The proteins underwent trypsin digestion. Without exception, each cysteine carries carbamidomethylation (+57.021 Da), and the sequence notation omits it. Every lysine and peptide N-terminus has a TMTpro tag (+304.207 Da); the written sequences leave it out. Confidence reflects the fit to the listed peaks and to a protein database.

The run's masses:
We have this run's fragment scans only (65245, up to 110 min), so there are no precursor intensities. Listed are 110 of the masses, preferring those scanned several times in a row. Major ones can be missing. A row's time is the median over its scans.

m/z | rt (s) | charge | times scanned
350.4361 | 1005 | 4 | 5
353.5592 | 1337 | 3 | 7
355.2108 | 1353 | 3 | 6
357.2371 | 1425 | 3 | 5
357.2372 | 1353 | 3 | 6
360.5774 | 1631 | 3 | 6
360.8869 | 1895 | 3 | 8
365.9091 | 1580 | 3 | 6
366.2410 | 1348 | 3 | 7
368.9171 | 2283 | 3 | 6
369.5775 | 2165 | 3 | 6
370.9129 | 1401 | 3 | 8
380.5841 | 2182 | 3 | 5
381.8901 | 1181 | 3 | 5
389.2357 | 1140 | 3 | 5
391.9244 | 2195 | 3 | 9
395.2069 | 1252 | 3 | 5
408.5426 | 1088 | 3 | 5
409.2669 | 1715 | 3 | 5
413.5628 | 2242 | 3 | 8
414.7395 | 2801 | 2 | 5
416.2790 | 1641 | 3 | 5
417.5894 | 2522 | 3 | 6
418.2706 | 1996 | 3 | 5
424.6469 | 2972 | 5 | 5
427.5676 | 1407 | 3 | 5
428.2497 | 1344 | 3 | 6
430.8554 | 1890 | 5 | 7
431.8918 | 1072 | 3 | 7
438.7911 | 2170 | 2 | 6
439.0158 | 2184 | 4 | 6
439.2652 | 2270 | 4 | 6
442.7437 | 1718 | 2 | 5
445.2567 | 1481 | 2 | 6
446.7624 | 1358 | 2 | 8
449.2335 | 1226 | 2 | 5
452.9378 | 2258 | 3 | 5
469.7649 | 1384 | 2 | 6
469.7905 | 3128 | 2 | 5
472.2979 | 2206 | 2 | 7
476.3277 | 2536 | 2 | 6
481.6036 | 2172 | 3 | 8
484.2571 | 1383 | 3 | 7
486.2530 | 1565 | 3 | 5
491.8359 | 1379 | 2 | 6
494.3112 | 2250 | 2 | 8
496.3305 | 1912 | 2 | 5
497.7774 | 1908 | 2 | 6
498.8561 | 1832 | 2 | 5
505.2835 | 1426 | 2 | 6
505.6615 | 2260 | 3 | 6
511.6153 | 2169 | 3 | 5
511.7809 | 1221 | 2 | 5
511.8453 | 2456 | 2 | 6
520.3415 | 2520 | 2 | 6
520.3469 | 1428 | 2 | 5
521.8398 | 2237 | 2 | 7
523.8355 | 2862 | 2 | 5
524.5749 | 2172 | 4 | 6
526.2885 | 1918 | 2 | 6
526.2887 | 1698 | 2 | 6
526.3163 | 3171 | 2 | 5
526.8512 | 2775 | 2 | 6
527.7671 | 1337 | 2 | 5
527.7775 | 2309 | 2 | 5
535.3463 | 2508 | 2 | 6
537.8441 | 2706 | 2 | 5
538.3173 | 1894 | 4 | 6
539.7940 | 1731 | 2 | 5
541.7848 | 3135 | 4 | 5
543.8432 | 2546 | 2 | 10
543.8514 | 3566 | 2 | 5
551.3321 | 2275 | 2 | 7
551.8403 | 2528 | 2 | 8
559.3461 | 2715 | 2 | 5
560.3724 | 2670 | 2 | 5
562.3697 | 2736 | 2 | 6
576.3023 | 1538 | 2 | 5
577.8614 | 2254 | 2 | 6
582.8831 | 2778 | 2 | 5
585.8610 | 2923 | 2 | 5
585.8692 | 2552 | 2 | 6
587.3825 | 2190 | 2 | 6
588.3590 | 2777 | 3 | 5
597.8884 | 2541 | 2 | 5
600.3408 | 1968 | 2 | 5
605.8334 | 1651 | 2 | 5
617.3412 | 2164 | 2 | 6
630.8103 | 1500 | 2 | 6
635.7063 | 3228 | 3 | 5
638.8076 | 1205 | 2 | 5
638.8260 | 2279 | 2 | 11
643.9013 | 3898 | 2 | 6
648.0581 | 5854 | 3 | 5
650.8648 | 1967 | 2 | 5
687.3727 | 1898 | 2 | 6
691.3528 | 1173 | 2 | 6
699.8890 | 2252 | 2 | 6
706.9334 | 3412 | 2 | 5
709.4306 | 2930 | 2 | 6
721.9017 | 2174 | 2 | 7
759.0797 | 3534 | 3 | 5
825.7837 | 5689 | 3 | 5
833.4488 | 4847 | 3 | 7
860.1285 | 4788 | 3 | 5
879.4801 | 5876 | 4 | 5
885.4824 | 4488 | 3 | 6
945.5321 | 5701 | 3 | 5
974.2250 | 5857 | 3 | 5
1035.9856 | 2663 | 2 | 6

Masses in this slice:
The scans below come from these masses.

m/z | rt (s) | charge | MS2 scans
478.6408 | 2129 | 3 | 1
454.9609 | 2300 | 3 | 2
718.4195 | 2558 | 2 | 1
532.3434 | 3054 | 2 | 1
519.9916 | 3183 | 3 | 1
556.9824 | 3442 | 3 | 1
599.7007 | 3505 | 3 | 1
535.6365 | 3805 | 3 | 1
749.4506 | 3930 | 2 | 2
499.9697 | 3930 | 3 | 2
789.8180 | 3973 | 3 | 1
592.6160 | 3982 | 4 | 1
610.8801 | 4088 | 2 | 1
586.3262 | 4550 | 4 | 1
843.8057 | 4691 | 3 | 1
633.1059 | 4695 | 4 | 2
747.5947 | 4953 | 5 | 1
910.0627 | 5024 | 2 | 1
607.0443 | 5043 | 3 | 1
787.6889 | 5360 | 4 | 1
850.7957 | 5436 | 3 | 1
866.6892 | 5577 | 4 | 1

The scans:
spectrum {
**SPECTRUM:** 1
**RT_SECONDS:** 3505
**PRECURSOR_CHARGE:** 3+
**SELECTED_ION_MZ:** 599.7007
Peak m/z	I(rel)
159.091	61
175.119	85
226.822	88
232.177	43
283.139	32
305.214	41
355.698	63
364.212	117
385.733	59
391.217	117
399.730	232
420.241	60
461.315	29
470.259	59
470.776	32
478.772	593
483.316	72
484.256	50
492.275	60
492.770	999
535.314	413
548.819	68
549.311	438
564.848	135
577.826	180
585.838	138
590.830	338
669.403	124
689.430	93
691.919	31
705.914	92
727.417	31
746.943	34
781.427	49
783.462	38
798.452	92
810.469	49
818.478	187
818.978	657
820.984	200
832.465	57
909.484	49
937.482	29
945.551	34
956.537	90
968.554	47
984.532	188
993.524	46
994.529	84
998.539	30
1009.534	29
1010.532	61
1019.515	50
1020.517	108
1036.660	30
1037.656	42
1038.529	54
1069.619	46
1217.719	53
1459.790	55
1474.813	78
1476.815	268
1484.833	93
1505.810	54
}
Peptide matches:
* DKIYPGQVLR: 85%
Interpreted peaks:
175.119 → y1
305.214 → whole tag
420.241 → b1
483.316 → b3^2+
564.848 → b4^2+
669.403 → y6
689.430 → y9^2+
705.914 → b7^2+
832.465 → y7
945.551 → y8

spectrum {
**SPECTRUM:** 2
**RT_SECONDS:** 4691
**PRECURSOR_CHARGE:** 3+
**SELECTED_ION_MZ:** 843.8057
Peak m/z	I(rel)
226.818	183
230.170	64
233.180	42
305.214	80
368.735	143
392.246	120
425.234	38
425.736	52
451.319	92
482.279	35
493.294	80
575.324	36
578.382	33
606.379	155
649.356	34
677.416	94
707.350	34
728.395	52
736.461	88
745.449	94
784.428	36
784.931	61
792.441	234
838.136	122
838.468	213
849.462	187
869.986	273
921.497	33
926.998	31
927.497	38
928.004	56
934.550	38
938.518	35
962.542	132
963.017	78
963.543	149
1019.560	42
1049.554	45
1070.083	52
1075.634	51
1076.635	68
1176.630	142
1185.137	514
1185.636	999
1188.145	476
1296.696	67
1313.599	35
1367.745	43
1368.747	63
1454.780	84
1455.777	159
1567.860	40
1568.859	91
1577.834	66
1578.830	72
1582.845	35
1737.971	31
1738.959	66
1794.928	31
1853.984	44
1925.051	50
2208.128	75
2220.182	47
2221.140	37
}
Peptide matches:
* STLADGLLSATGSLSDREK: 99%
Interpreted peaks:
305.214 → whole tag
368.735 → y3^2+
392.246 → b1
451.319 → y1
493.294 → b2
578.382 → a3
606.379 → b3
677.416 → b4
736.461 → y3
784.428 → y12^2+
784.931 → y12^2+ isotope
792.441 → b5
838.136 → precursor-NH3^3+
838.468 → precursor-NH3^3+ isotope
849.462 → b6
921.497 → y5-NH3
926.998 → y15^2+
927.497 → y15^2+ isotope
928.004 → y15^2+ 2nd isotope
934.550 → a7
938.518 → y5
962.542 → b7
963.543 → b7 isotope
1075.634 → b8
1076.635 → b8 isotope
1296.696 → y9
1367.745 → y10
1368.747 → y10 isotope
1454.780 → y11
1567.860 → y12
1737.971 → y14

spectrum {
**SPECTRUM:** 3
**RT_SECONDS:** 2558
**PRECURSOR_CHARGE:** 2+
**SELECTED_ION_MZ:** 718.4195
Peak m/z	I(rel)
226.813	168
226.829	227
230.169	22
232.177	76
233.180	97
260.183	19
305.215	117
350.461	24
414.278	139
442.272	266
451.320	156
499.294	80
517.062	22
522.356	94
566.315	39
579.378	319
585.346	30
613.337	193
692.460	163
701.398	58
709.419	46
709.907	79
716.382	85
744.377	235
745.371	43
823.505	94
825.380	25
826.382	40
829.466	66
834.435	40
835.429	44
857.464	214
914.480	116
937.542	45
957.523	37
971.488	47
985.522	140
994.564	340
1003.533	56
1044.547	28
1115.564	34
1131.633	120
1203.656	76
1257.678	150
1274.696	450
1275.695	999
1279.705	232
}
Peptide matches:
* HGNMLGAK: 99%
Interpreted peaks:
305.215 → whole tag
414.278 → a1
442.272 → b1
451.320 → y1
499.294 → b2
522.356 → y2
579.378 → y3
585.346 → a3
613.337 → b3
692.460 → y4
709.419 → precursor-H2O^2+
709.907 → precursor-NH3^2+
716.382 → a4
744.377 → b4
823.505 → y5
829.466 → a5
857.464 → b5
914.480 → b6
937.542 → y6
957.523 → a7
985.522 → b7
994.564 → y7

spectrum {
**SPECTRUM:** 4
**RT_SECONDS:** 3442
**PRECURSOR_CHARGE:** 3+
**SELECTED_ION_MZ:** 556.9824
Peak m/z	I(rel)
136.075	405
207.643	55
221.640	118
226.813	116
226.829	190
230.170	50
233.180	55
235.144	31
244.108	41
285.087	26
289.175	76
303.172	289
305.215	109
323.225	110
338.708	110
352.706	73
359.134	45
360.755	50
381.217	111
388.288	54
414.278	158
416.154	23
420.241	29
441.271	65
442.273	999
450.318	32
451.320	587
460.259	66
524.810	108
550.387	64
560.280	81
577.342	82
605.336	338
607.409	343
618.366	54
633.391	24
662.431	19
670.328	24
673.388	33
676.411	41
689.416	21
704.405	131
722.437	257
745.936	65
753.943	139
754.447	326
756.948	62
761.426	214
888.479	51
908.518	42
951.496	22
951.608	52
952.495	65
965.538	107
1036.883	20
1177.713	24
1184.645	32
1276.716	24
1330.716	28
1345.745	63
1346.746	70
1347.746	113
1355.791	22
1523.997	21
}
Peptide matches:
* HYVGWDGVK: 99%
Interpreted peaks:
136.075 → imm. Y
221.640 → b1^2+
244.108 → int(GW)
303.172 → b2^2+
305.215 → whole tag
352.706 → b3^2+
359.134 → int(GWD)
381.217 → b4^2+
414.278 → a1
416.154 → int(GWDG)
442.273 → b1
451.320 → y1
550.387 → y2
560.280 → b7^2+
577.342 → a2
605.336 → b2
607.409 → y3
676.411 → a3
704.405 → b3
722.437 → y4
761.426 → b4
908.518 → y5
965.538 → y6

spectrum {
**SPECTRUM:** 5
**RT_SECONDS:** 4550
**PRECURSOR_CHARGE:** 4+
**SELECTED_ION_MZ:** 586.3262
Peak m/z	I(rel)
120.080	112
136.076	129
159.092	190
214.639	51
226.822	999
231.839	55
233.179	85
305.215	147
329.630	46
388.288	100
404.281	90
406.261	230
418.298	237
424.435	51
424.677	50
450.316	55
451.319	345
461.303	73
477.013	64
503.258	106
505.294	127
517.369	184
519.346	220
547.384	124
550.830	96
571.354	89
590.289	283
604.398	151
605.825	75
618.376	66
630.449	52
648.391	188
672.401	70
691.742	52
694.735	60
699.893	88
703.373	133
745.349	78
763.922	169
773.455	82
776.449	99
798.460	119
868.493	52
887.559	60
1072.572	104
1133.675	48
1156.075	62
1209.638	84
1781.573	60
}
Peptide matches:
* TIEAGMILHQQLLSGAAER: 99%
Interpreted peaks:
305.215 → whole tag
406.261 → b1
503.258 → y5
519.346 → b2
590.289 → y6
648.391 → b3
699.893 → b10^2+
703.373 → y7
763.922 → b11^2+
776.449 → b5
868.493 → b13-NH3^2+
1072.572 → y10
1209.638 → y11

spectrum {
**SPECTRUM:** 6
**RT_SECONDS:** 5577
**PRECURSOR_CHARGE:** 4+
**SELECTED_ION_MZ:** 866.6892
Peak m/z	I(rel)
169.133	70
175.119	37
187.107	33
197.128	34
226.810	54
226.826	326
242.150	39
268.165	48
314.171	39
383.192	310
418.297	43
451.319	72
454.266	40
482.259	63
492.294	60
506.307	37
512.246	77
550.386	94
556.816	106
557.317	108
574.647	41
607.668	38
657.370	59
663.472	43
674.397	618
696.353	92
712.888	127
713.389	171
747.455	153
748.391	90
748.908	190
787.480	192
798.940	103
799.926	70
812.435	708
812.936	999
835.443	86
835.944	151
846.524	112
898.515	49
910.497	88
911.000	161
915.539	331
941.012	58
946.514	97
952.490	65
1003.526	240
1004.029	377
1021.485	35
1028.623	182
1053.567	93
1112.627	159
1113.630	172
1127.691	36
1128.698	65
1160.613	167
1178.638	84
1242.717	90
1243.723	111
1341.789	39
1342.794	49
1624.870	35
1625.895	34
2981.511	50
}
Peptide matches: unidentified

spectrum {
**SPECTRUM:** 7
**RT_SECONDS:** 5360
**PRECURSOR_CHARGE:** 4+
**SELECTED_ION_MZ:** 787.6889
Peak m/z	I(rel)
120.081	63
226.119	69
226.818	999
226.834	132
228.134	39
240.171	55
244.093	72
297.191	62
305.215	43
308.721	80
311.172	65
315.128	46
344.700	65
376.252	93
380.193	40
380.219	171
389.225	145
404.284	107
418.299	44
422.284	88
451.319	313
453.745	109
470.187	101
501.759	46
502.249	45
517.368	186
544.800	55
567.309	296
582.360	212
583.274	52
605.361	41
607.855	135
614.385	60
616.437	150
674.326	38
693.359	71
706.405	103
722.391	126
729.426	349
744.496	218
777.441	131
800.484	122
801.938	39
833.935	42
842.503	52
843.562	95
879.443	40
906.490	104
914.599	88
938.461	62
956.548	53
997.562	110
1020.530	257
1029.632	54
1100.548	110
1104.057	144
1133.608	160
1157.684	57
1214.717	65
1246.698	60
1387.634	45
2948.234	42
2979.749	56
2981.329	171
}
Peptide matches:
* VIVQVADQGPGIPQDELQNIFMK: 99%
Interpreted peaks:
120.081 → imm. F
305.215 → whole tag
315.128 → int(ADQ)
404.284 → b1
451.319 → y1
470.187 → int(PQDE)
517.368 → b2
582.360 → y2
583.274 → int(PQDEL)
616.437 → b3
729.426 → y3
744.496 → b4
833.935 → y11^2+
842.503 → y4
843.562 → b5
914.599 → b6
956.548 → y5
1029.632 → b7
1157.684 → b8
1214.717 → b9

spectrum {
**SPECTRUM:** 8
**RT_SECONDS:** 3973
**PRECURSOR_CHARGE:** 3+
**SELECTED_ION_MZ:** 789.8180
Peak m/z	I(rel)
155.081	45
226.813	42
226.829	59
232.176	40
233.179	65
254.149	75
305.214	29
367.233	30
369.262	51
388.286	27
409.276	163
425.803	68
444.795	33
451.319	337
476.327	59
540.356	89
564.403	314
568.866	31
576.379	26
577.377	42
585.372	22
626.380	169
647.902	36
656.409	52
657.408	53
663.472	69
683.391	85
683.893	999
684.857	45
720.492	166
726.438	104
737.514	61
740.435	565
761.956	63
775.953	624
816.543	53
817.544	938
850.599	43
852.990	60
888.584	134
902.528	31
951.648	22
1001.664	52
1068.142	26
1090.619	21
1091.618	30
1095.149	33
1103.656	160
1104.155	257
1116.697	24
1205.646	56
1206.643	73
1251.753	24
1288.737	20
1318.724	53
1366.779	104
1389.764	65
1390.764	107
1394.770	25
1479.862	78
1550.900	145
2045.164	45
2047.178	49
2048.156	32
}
Peptide matches:
* KITQGDDLAPGVLK: 99%
Interpreted peaks:
155.081 → int(PG)
254.149 → int(PGV)
305.214 → whole tag
367.233 → int(PGVL)
369.262 → b1^2+
409.276 → y5^2+
425.803 → b2^2+
444.795 → y6^2+
451.319 → y1
476.327 → b3^2+
540.356 → b4^2+
564.403 → y2
568.866 → b5^2+
626.380 → b6^2+
663.472 → y3
683.893 → b7^2+
720.492 → y4
737.514 → b1
740.435 → b8^2+
775.953 → b9^2+
817.544 → y5
850.599 → b2
852.990 → b11^2+
888.584 → y6
902.528 → b12^2+
951.648 → b3
1001.664 → y7
1116.697 → y8
1251.753 → b6
1288.737 → y10
1366.779 → b7
1479.862 → b8
1550.900 → b9

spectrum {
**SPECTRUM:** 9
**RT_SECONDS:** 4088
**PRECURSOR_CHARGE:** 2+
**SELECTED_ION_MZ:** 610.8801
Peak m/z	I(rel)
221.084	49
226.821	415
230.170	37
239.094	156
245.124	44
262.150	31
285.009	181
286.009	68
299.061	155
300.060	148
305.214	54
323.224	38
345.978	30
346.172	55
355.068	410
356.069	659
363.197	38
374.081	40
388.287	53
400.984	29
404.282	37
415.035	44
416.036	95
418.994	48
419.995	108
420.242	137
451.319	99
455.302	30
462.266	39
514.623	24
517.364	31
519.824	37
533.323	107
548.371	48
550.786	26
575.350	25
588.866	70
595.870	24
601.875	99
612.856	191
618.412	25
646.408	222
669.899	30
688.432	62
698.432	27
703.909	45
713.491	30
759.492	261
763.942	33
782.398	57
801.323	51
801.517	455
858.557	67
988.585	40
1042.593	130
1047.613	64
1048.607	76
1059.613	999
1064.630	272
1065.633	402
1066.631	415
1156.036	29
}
Peptide matches:
* DILLVTSR: 99%
Interpreted peaks:
245.124 → y2-NH3
262.150 → y2
305.214 → whole tag
346.172 → y3-NH3
363.197 → y3
420.242 → b1
462.266 → y4
533.323 → b2
575.350 → y5
601.875 → precursor-H2O^2+
618.412 → a3
646.408 → b3
688.432 → y6
759.492 → b4
801.517 → y7
858.557 → b5

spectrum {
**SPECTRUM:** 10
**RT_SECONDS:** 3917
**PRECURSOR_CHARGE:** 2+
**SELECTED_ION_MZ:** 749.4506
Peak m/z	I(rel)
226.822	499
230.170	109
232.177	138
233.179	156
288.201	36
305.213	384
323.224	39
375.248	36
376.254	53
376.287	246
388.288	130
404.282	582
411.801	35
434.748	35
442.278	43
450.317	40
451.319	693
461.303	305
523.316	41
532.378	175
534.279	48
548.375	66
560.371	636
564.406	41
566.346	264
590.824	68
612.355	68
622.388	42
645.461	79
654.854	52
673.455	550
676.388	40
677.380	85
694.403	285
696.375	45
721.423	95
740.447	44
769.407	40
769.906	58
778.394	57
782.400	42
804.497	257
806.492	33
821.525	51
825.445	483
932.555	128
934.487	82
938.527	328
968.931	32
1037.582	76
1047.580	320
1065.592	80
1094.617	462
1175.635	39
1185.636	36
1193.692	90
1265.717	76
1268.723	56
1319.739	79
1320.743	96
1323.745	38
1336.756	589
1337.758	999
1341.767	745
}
Peptide matches:
* VGVIMQDK: 99%
Interpreted peaks:
305.213 → whole tag
376.287 → a1
404.282 → b1
451.319 → y1
461.303 → b2
532.378 → a3
560.371 → b3
566.346 → y2
645.461 → a4
673.455 → b4
676.388 → y3-H2O
677.380 → y3-NH3
694.403 → y3
740.447 → precursor-H2O^2+
804.497 → b5
825.445 → y4
932.555 → b6
938.527 → y5
1047.580 → b7
1094.617 → y7

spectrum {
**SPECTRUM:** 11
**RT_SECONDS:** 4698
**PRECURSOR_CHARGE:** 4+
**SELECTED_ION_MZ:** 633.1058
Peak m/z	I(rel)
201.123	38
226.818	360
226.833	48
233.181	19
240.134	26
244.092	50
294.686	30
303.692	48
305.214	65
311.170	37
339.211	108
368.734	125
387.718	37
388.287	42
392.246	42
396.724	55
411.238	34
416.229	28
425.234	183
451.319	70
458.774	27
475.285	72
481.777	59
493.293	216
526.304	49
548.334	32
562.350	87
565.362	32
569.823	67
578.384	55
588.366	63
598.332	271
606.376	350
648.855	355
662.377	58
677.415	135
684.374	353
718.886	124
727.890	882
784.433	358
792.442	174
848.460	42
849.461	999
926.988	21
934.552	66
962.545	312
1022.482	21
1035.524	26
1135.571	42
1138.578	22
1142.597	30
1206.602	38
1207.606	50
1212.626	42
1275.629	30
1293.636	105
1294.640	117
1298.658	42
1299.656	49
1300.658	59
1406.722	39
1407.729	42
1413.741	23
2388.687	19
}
Same neutral mass as scan 2, at another charge and at about the same time. Recurring here: that scan's b3, b4, b5, b6, b7, y1, y3^2+ and y12^2+.
Peptide matches:
* STLADGLLSATGSLSDREK: 99%
Interpreted peaks:
201.123 → int(LS)
244.092 → int(ADG)
305.214 → whole tag
368.734 → y3^2+
392.246 → b1
451.319 → y1
475.285 → b2-H2O
493.293 → b2
526.304 → y6^2+
562.350 → y2-H2O
569.823 → y7^2+
578.384 → a3
588.366 → b3-H2O
598.332 → y8^2+
606.376 → b3
648.855 → y9^2+
677.415 → b4
684.374 → y10^2+
718.886 → y11-H2O^2+
727.890 → y11^2+
784.433 → y12^2+
792.442 → b5
849.461 → b6
934.552 → a7
962.545 → b7

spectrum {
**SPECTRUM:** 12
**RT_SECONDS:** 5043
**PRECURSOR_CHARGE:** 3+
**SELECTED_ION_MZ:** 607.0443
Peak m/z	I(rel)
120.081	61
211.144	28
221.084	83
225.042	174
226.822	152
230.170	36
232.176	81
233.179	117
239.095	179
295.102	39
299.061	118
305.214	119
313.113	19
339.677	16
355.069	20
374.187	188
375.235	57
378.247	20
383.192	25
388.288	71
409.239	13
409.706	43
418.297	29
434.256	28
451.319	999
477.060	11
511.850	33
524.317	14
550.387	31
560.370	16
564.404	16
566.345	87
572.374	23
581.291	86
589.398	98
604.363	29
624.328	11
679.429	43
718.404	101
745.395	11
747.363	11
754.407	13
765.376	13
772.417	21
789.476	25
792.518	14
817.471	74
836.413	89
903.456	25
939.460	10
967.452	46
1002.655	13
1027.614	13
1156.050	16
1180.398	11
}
Peptide matches:
* LGENVPLLIDK: 99%
Interpreted peaks:
305.214 → whole tag
418.297 → b1
451.319 → y1
566.345 → y2
604.363 → b3
679.429 → y3
718.404 → b4
789.476 → a5
792.518 → y4
817.471 → b5
1002.655 → y6
1027.614 → b7

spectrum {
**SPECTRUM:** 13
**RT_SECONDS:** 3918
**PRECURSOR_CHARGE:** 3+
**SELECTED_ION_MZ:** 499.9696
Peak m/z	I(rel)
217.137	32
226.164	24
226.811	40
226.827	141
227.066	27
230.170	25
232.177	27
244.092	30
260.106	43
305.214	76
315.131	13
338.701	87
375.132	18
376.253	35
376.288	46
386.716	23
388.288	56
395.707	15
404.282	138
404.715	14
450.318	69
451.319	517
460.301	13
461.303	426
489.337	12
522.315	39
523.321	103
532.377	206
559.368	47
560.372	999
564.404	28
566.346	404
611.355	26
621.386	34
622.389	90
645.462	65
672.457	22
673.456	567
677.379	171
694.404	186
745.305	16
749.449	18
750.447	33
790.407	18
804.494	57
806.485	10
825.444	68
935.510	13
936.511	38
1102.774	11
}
The same neutral mass as scan 10, at another charge and at about the same time. Recurring here: scan 10's b2, b3, b4, b5, y1, y2, y3 and y4.
Peptide matches:
* VGVIMQDK: 99%
Interpreted peaks:
226.164 → y1^2+
244.092 → int(QD)
260.106 → int(MQ)
305.214 → whole tag
338.701 → y3-H2O^2+
375.132 → int(MQD)
376.288 → a1
404.282 → b1
404.715 → y4-NH3^2+
451.319 → y1
461.303 → b2
532.377 → a3
560.372 → b3
566.346 → y2
645.462 → a4
673.456 → b4
677.379 → y3-NH3
694.404 → y3
749.449 → precursor^2+
804.494 → b5
825.444 → y4

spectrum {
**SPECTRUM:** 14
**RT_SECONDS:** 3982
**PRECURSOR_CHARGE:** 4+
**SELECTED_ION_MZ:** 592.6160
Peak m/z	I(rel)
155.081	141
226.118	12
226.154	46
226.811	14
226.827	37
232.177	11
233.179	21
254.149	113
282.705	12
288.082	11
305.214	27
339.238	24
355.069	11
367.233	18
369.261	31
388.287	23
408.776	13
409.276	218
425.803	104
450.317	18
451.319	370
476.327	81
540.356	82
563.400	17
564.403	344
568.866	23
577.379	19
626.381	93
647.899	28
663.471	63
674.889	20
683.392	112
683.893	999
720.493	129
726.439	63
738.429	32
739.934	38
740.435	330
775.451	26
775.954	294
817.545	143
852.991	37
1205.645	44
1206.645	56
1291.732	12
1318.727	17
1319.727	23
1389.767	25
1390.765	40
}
The same neutral mass as scan 8, in a different charge state and at about the same time. Recurring here: that scan's b9^2+, b11^2+, y1, y2, y3, y4, y5 and y5^2+.
Peptide matches:
* KITQGDDLAPGVLK: 99%
Interpreted peaks:
155.081 → int(PG)
226.118 → int(APG)
254.149 → int(PGV)
282.705 → y2^2+
288.082 → int(GDD)
305.214 → whole tag
367.233 → int(PGVL)
369.261 → b1^2+
409.276 → y5^2+
425.803 → b2^2+
451.319 → y1
476.327 → b3^2+
540.356 → b4^2+
564.403 → y2
568.866 → b5^2+
626.381 → b6^2+
663.471 → y3
674.889 → b7-H2O^2+
683.893 → b7^2+
720.493 → y4
740.435 → b8^2+
775.954 → b9^2+
817.545 → y5
852.991 → b11^2+

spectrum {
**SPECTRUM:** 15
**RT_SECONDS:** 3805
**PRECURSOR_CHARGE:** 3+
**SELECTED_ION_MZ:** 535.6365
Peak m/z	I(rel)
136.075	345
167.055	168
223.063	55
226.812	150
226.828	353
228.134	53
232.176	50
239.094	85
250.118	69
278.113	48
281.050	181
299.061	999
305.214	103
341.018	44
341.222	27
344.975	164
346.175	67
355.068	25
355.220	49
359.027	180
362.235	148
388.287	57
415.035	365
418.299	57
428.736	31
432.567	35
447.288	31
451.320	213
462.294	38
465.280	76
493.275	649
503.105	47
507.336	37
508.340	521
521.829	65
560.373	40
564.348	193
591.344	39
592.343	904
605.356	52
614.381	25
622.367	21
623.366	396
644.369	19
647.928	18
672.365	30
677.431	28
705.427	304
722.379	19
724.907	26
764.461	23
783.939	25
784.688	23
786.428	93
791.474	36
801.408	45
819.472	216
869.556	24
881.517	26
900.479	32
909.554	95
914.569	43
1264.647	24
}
Peptide matches:
* GMVLNYN(deam)GK: 99%
Interpreted peaks:
136.075 → imm. Y
228.134 → int(LN)
250.118 → int(NY-CO)
278.113 → int(NY)
305.214 → whole tag
362.235 → b1
451.320 → y1
465.280 → a2
493.275 → b2
508.340 → y2
564.348 → a3
592.343 → b3
605.356 → y3-H2O
623.366 → y3
677.431 → a4
705.427 → b4
786.428 → y4
791.474 → a5
819.472 → b5
900.479 → y5

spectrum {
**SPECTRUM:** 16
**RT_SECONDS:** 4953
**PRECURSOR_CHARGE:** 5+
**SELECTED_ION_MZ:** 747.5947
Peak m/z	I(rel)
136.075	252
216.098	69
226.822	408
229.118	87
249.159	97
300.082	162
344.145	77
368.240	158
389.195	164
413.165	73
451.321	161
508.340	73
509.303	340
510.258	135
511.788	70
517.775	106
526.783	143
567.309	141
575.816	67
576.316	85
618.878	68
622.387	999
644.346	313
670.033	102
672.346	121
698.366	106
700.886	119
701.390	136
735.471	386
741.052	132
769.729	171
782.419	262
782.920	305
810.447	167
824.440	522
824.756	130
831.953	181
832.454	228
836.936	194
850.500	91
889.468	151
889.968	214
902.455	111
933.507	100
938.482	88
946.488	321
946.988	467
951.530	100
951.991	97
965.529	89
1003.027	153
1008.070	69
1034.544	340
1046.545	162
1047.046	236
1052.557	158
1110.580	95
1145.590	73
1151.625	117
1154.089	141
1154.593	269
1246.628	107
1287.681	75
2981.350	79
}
Peptide matches:
* GFIIDDSVLYSGASLNDVYLHQHDKYR: 99%
Interpreted peaks:
136.075 → imm. Y
216.098 → int(SGA)
229.118 → int(ID)
344.145 → int(IDD)
509.303 → b2
511.788 → y5^2+
567.309 → y6-NH3^2+
575.816 → y6^2+
576.316 → y6^2+ isotope
622.387 → b3
644.346 → y7^2+
700.886 → y8^2+
701.390 → y8^2+ isotope
735.471 → b4
769.729 → y17^3+
782.419 → y9^2+
782.920 → y9^2+ isotope
831.953 → y10^2+
832.454 → y10^2+ isotope
850.500 → b5
889.468 → y11^2+
889.968 → y11^2+ isotope
946.488 → y12^2+
946.988 → y12^2+ isotope
965.529 → b6
1003.027 → y13^2+
1034.544 → b7-H2O
1046.545 → y14^2+
1047.046 → y14^2+ isotope
1052.557 → b7
1110.580 → y16^2+
1151.625 → b8
1154.089 → y17^2+
1154.593 → y17^2+ isotope
1287.681 → y7

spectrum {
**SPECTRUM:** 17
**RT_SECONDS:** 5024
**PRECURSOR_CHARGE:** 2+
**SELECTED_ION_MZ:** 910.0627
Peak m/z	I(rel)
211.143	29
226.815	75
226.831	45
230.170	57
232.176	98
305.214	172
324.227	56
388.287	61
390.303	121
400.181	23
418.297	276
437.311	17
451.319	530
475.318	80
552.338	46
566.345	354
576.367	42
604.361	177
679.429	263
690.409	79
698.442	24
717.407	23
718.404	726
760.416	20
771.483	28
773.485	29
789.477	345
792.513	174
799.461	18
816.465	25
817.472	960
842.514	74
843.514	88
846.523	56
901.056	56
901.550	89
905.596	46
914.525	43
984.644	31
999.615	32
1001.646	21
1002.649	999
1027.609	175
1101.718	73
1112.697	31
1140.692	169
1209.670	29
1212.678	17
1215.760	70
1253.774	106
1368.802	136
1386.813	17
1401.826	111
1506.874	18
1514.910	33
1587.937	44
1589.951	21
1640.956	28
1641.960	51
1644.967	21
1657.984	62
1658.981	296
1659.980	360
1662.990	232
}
Same neutral mass as scan 12, at another charge and at about the same time. Shared peaks include that scan's b4, b5, b7, y1, y2, y3, y4 and y6.
Peptide matches:
* LGENVPLLIDK: 99%
Interpreted peaks:
211.143 → int(PL)
305.214 → whole tag
324.227 → int(PLL)
390.303 → a1
400.181 → int(GENV)
418.297 → b1
437.311 → int(PLLI)
451.319 → y1
475.318 → b2
552.338 → int(PLLID)
566.345 → y2
576.367 → a3
604.361 → b3
679.429 → y3
690.409 → a4
718.404 → b4
789.477 → a5
792.513 → y4
799.461 → b5-H2O
817.472 → b5
901.056 → precursor-H2O^2+
901.550 → precursor-NH3^2+
905.596 → y5
914.525 → b6
984.644 → y6-H2O
999.615 → a7
1002.649 → y6
1027.609 → b7
1101.718 → y7
1112.697 → a8
1140.692 → b8
1215.760 → y8
1253.774 → b9
1368.802 → b10
1401.826 → y10

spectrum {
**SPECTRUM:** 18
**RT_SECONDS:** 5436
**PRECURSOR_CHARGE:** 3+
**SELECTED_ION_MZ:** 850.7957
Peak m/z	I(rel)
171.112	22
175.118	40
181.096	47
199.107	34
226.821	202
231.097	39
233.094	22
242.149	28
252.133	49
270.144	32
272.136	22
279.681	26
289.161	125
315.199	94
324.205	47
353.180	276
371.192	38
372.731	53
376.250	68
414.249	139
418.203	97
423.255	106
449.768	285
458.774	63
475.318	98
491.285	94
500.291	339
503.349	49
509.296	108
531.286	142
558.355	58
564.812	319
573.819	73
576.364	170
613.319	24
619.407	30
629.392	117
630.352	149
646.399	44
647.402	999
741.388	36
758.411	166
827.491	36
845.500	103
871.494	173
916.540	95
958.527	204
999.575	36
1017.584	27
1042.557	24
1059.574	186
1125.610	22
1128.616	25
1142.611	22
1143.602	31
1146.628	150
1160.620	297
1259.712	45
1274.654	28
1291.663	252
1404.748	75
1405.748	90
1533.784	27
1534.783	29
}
Peptide matches:
* AVTAPTATEIMTTSIQVLENR: 99%
Interpreted peaks:
171.112 → int(PT-CO)
175.118 → y1
181.096 → int(PT-H2O)
199.107 → int(PT)
231.097 → int(TE)
233.094 → int(MT)
242.149 → int(IQ)
252.133 → int(TAP-H2O)
270.144 → int(TAP)
272.136 → y2-NH3
289.161 → y2
371.192 → int(TAPT)
376.250 → b1
418.203 → y3
475.318 → b2
531.286 → y4
558.355 → b3-H2O
576.364 → b3
613.319 → int(PTATEI)
619.407 → a4
629.392 → b4-H2O
630.352 → y5
647.402 → b4
741.388 → y6-NH3
758.411 → y6
827.491 → b6-H2O
845.500 → b6
871.494 → y7
916.540 → b7
958.527 → y8
999.575 → b8-H2O
1017.584 → b8
1042.557 → y9-NH3
1059.574 → y9
1128.616 → b9-H2O
1142.611 → y10-H2O
1143.602 → y10-NH3
1146.628 → b9
1160.620 → y10
1259.712 → b10
1291.663 → y11
1404.748 → y12
1405.748 → y12 isotope
1533.784 → y13
1534.783 → y13 isotope

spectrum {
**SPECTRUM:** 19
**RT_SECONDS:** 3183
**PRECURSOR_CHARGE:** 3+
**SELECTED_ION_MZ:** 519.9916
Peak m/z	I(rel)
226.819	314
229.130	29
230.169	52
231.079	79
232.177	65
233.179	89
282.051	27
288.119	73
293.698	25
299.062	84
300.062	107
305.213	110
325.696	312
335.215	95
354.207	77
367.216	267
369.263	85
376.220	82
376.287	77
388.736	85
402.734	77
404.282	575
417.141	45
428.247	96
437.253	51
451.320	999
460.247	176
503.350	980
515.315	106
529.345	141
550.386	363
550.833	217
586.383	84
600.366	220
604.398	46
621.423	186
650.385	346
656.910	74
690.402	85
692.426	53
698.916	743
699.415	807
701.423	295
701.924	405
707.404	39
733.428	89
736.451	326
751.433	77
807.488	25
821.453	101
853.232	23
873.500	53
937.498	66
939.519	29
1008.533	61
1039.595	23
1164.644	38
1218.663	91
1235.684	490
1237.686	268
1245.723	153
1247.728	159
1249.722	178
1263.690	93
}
Peptide matches:
* KYEAVLAR: 85%
Interpreted peaks:
229.130 → y2-NH3
305.213 → whole tag
369.263 → b1^2+
515.315 → b3^2+
529.345 → y5
550.833 → b4^2+
600.366 → b5^2+
656.910 → b6^2+
692.426 → b7^2+
821.453 → y7

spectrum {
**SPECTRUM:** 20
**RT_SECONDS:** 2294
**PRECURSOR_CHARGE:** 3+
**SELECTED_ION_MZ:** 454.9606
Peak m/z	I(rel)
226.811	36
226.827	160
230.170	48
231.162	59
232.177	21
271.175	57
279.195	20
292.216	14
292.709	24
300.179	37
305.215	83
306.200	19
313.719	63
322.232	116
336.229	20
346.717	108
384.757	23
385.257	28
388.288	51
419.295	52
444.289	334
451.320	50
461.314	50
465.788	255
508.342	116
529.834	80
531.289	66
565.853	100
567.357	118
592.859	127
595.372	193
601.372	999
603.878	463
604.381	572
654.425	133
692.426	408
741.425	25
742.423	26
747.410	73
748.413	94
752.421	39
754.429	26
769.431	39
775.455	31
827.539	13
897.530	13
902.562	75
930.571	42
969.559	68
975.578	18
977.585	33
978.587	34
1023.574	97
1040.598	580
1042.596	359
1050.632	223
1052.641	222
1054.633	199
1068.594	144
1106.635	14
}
Peptide matches:
* RPIPSGK: 99%
Interpreted peaks:
231.162 → b1^2+
271.175 → b2-NH3^2+
305.215 → whole tag
336.229 → b3^2+
346.717 → y4^2+
384.757 → b4^2+
451.320 → y1
461.314 → b1
508.342 → y2
595.372 → y3
654.425 → b3-NH3
692.426 → y4
902.562 → y6

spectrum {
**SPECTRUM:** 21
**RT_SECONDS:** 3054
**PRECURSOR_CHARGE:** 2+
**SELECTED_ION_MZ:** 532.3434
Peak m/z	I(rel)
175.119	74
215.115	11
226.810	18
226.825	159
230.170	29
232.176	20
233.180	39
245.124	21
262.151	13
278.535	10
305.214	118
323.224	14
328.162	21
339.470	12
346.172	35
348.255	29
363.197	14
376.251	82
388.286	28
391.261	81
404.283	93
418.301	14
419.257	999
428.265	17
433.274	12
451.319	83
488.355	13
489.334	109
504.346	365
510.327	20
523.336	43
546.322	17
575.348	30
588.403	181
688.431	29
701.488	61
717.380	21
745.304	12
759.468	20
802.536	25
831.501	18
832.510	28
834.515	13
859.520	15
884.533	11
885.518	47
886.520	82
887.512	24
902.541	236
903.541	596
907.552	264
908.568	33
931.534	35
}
Peptide matches:
* AIVITSR: 99%
Interpreted peaks:
175.119 → y1
245.124 → y2-NH3
262.151 → y2
305.214 → whole tag
346.172 → y3-NH3
348.255 → a1
363.197 → y3
376.251 → b1
489.334 → b2
523.336 → precursor-H2O^2+
575.348 → y5
588.403 → b3
688.431 → y6
701.488 → b4
802.536 → b5

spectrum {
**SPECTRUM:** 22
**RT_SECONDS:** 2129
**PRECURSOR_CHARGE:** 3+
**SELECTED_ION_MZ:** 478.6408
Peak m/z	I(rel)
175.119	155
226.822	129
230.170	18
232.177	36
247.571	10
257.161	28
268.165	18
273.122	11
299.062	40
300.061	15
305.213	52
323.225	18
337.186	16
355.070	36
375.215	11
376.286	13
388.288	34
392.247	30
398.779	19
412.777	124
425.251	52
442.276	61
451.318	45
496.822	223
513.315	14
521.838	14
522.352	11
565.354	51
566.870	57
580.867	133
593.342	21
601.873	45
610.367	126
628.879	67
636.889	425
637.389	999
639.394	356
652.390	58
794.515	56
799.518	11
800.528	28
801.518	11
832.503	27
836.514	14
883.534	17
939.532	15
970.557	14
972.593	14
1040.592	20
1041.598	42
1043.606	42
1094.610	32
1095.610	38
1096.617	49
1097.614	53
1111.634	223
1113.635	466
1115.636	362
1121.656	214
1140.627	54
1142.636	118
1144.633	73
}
Peptide matches:
* SKPAPAVR: 99%
Interpreted peaks:
175.119 → y1
257.161 → y5^2+
305.213 → whole tag
392.247 → b1
412.777 → b2^2+
425.251 → y4-NH3
442.276 → y4
496.822 → b4^2+
513.315 → y5
521.838 → y7^2+
580.867 → b6^2+
593.342 → y6-NH3
610.367 → y6

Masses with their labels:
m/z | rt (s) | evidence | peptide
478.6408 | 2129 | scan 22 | SKPAPAVR
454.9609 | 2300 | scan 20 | RPIPSGK
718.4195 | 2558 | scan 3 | HGNMLGAK
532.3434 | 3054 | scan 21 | AIVITSR
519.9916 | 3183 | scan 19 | KYEAVLAR
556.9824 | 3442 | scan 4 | HYVGWDGVK
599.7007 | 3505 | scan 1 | DKIYPGQVLR
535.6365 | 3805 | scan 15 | GMVLNYN(deam)GK
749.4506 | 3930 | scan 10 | VGVIMQDK
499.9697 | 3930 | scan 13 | VGVIMQDK
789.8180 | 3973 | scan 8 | KITQGDDLAPGVLK
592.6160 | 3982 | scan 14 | KITQGDDLAPGVLK
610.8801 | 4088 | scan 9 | DILLVTSR
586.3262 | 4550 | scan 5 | TIEAGMILHQQLLSGAAER
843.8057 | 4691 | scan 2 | STLADGLLSATGSLSDREK
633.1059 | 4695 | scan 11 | STLADGLLSATGSLSDREK
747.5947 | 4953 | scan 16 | GFIIDDSVLYSGASLNDVYLHQHDKYR
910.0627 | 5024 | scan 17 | LGENVPLLIDK
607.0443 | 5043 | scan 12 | LGENVPLLIDK
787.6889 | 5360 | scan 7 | VIVQVADQGPGIPQDELQNIFMK
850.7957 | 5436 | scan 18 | AVTAPTATEIMTTSIQVLENR
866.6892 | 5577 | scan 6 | not assigned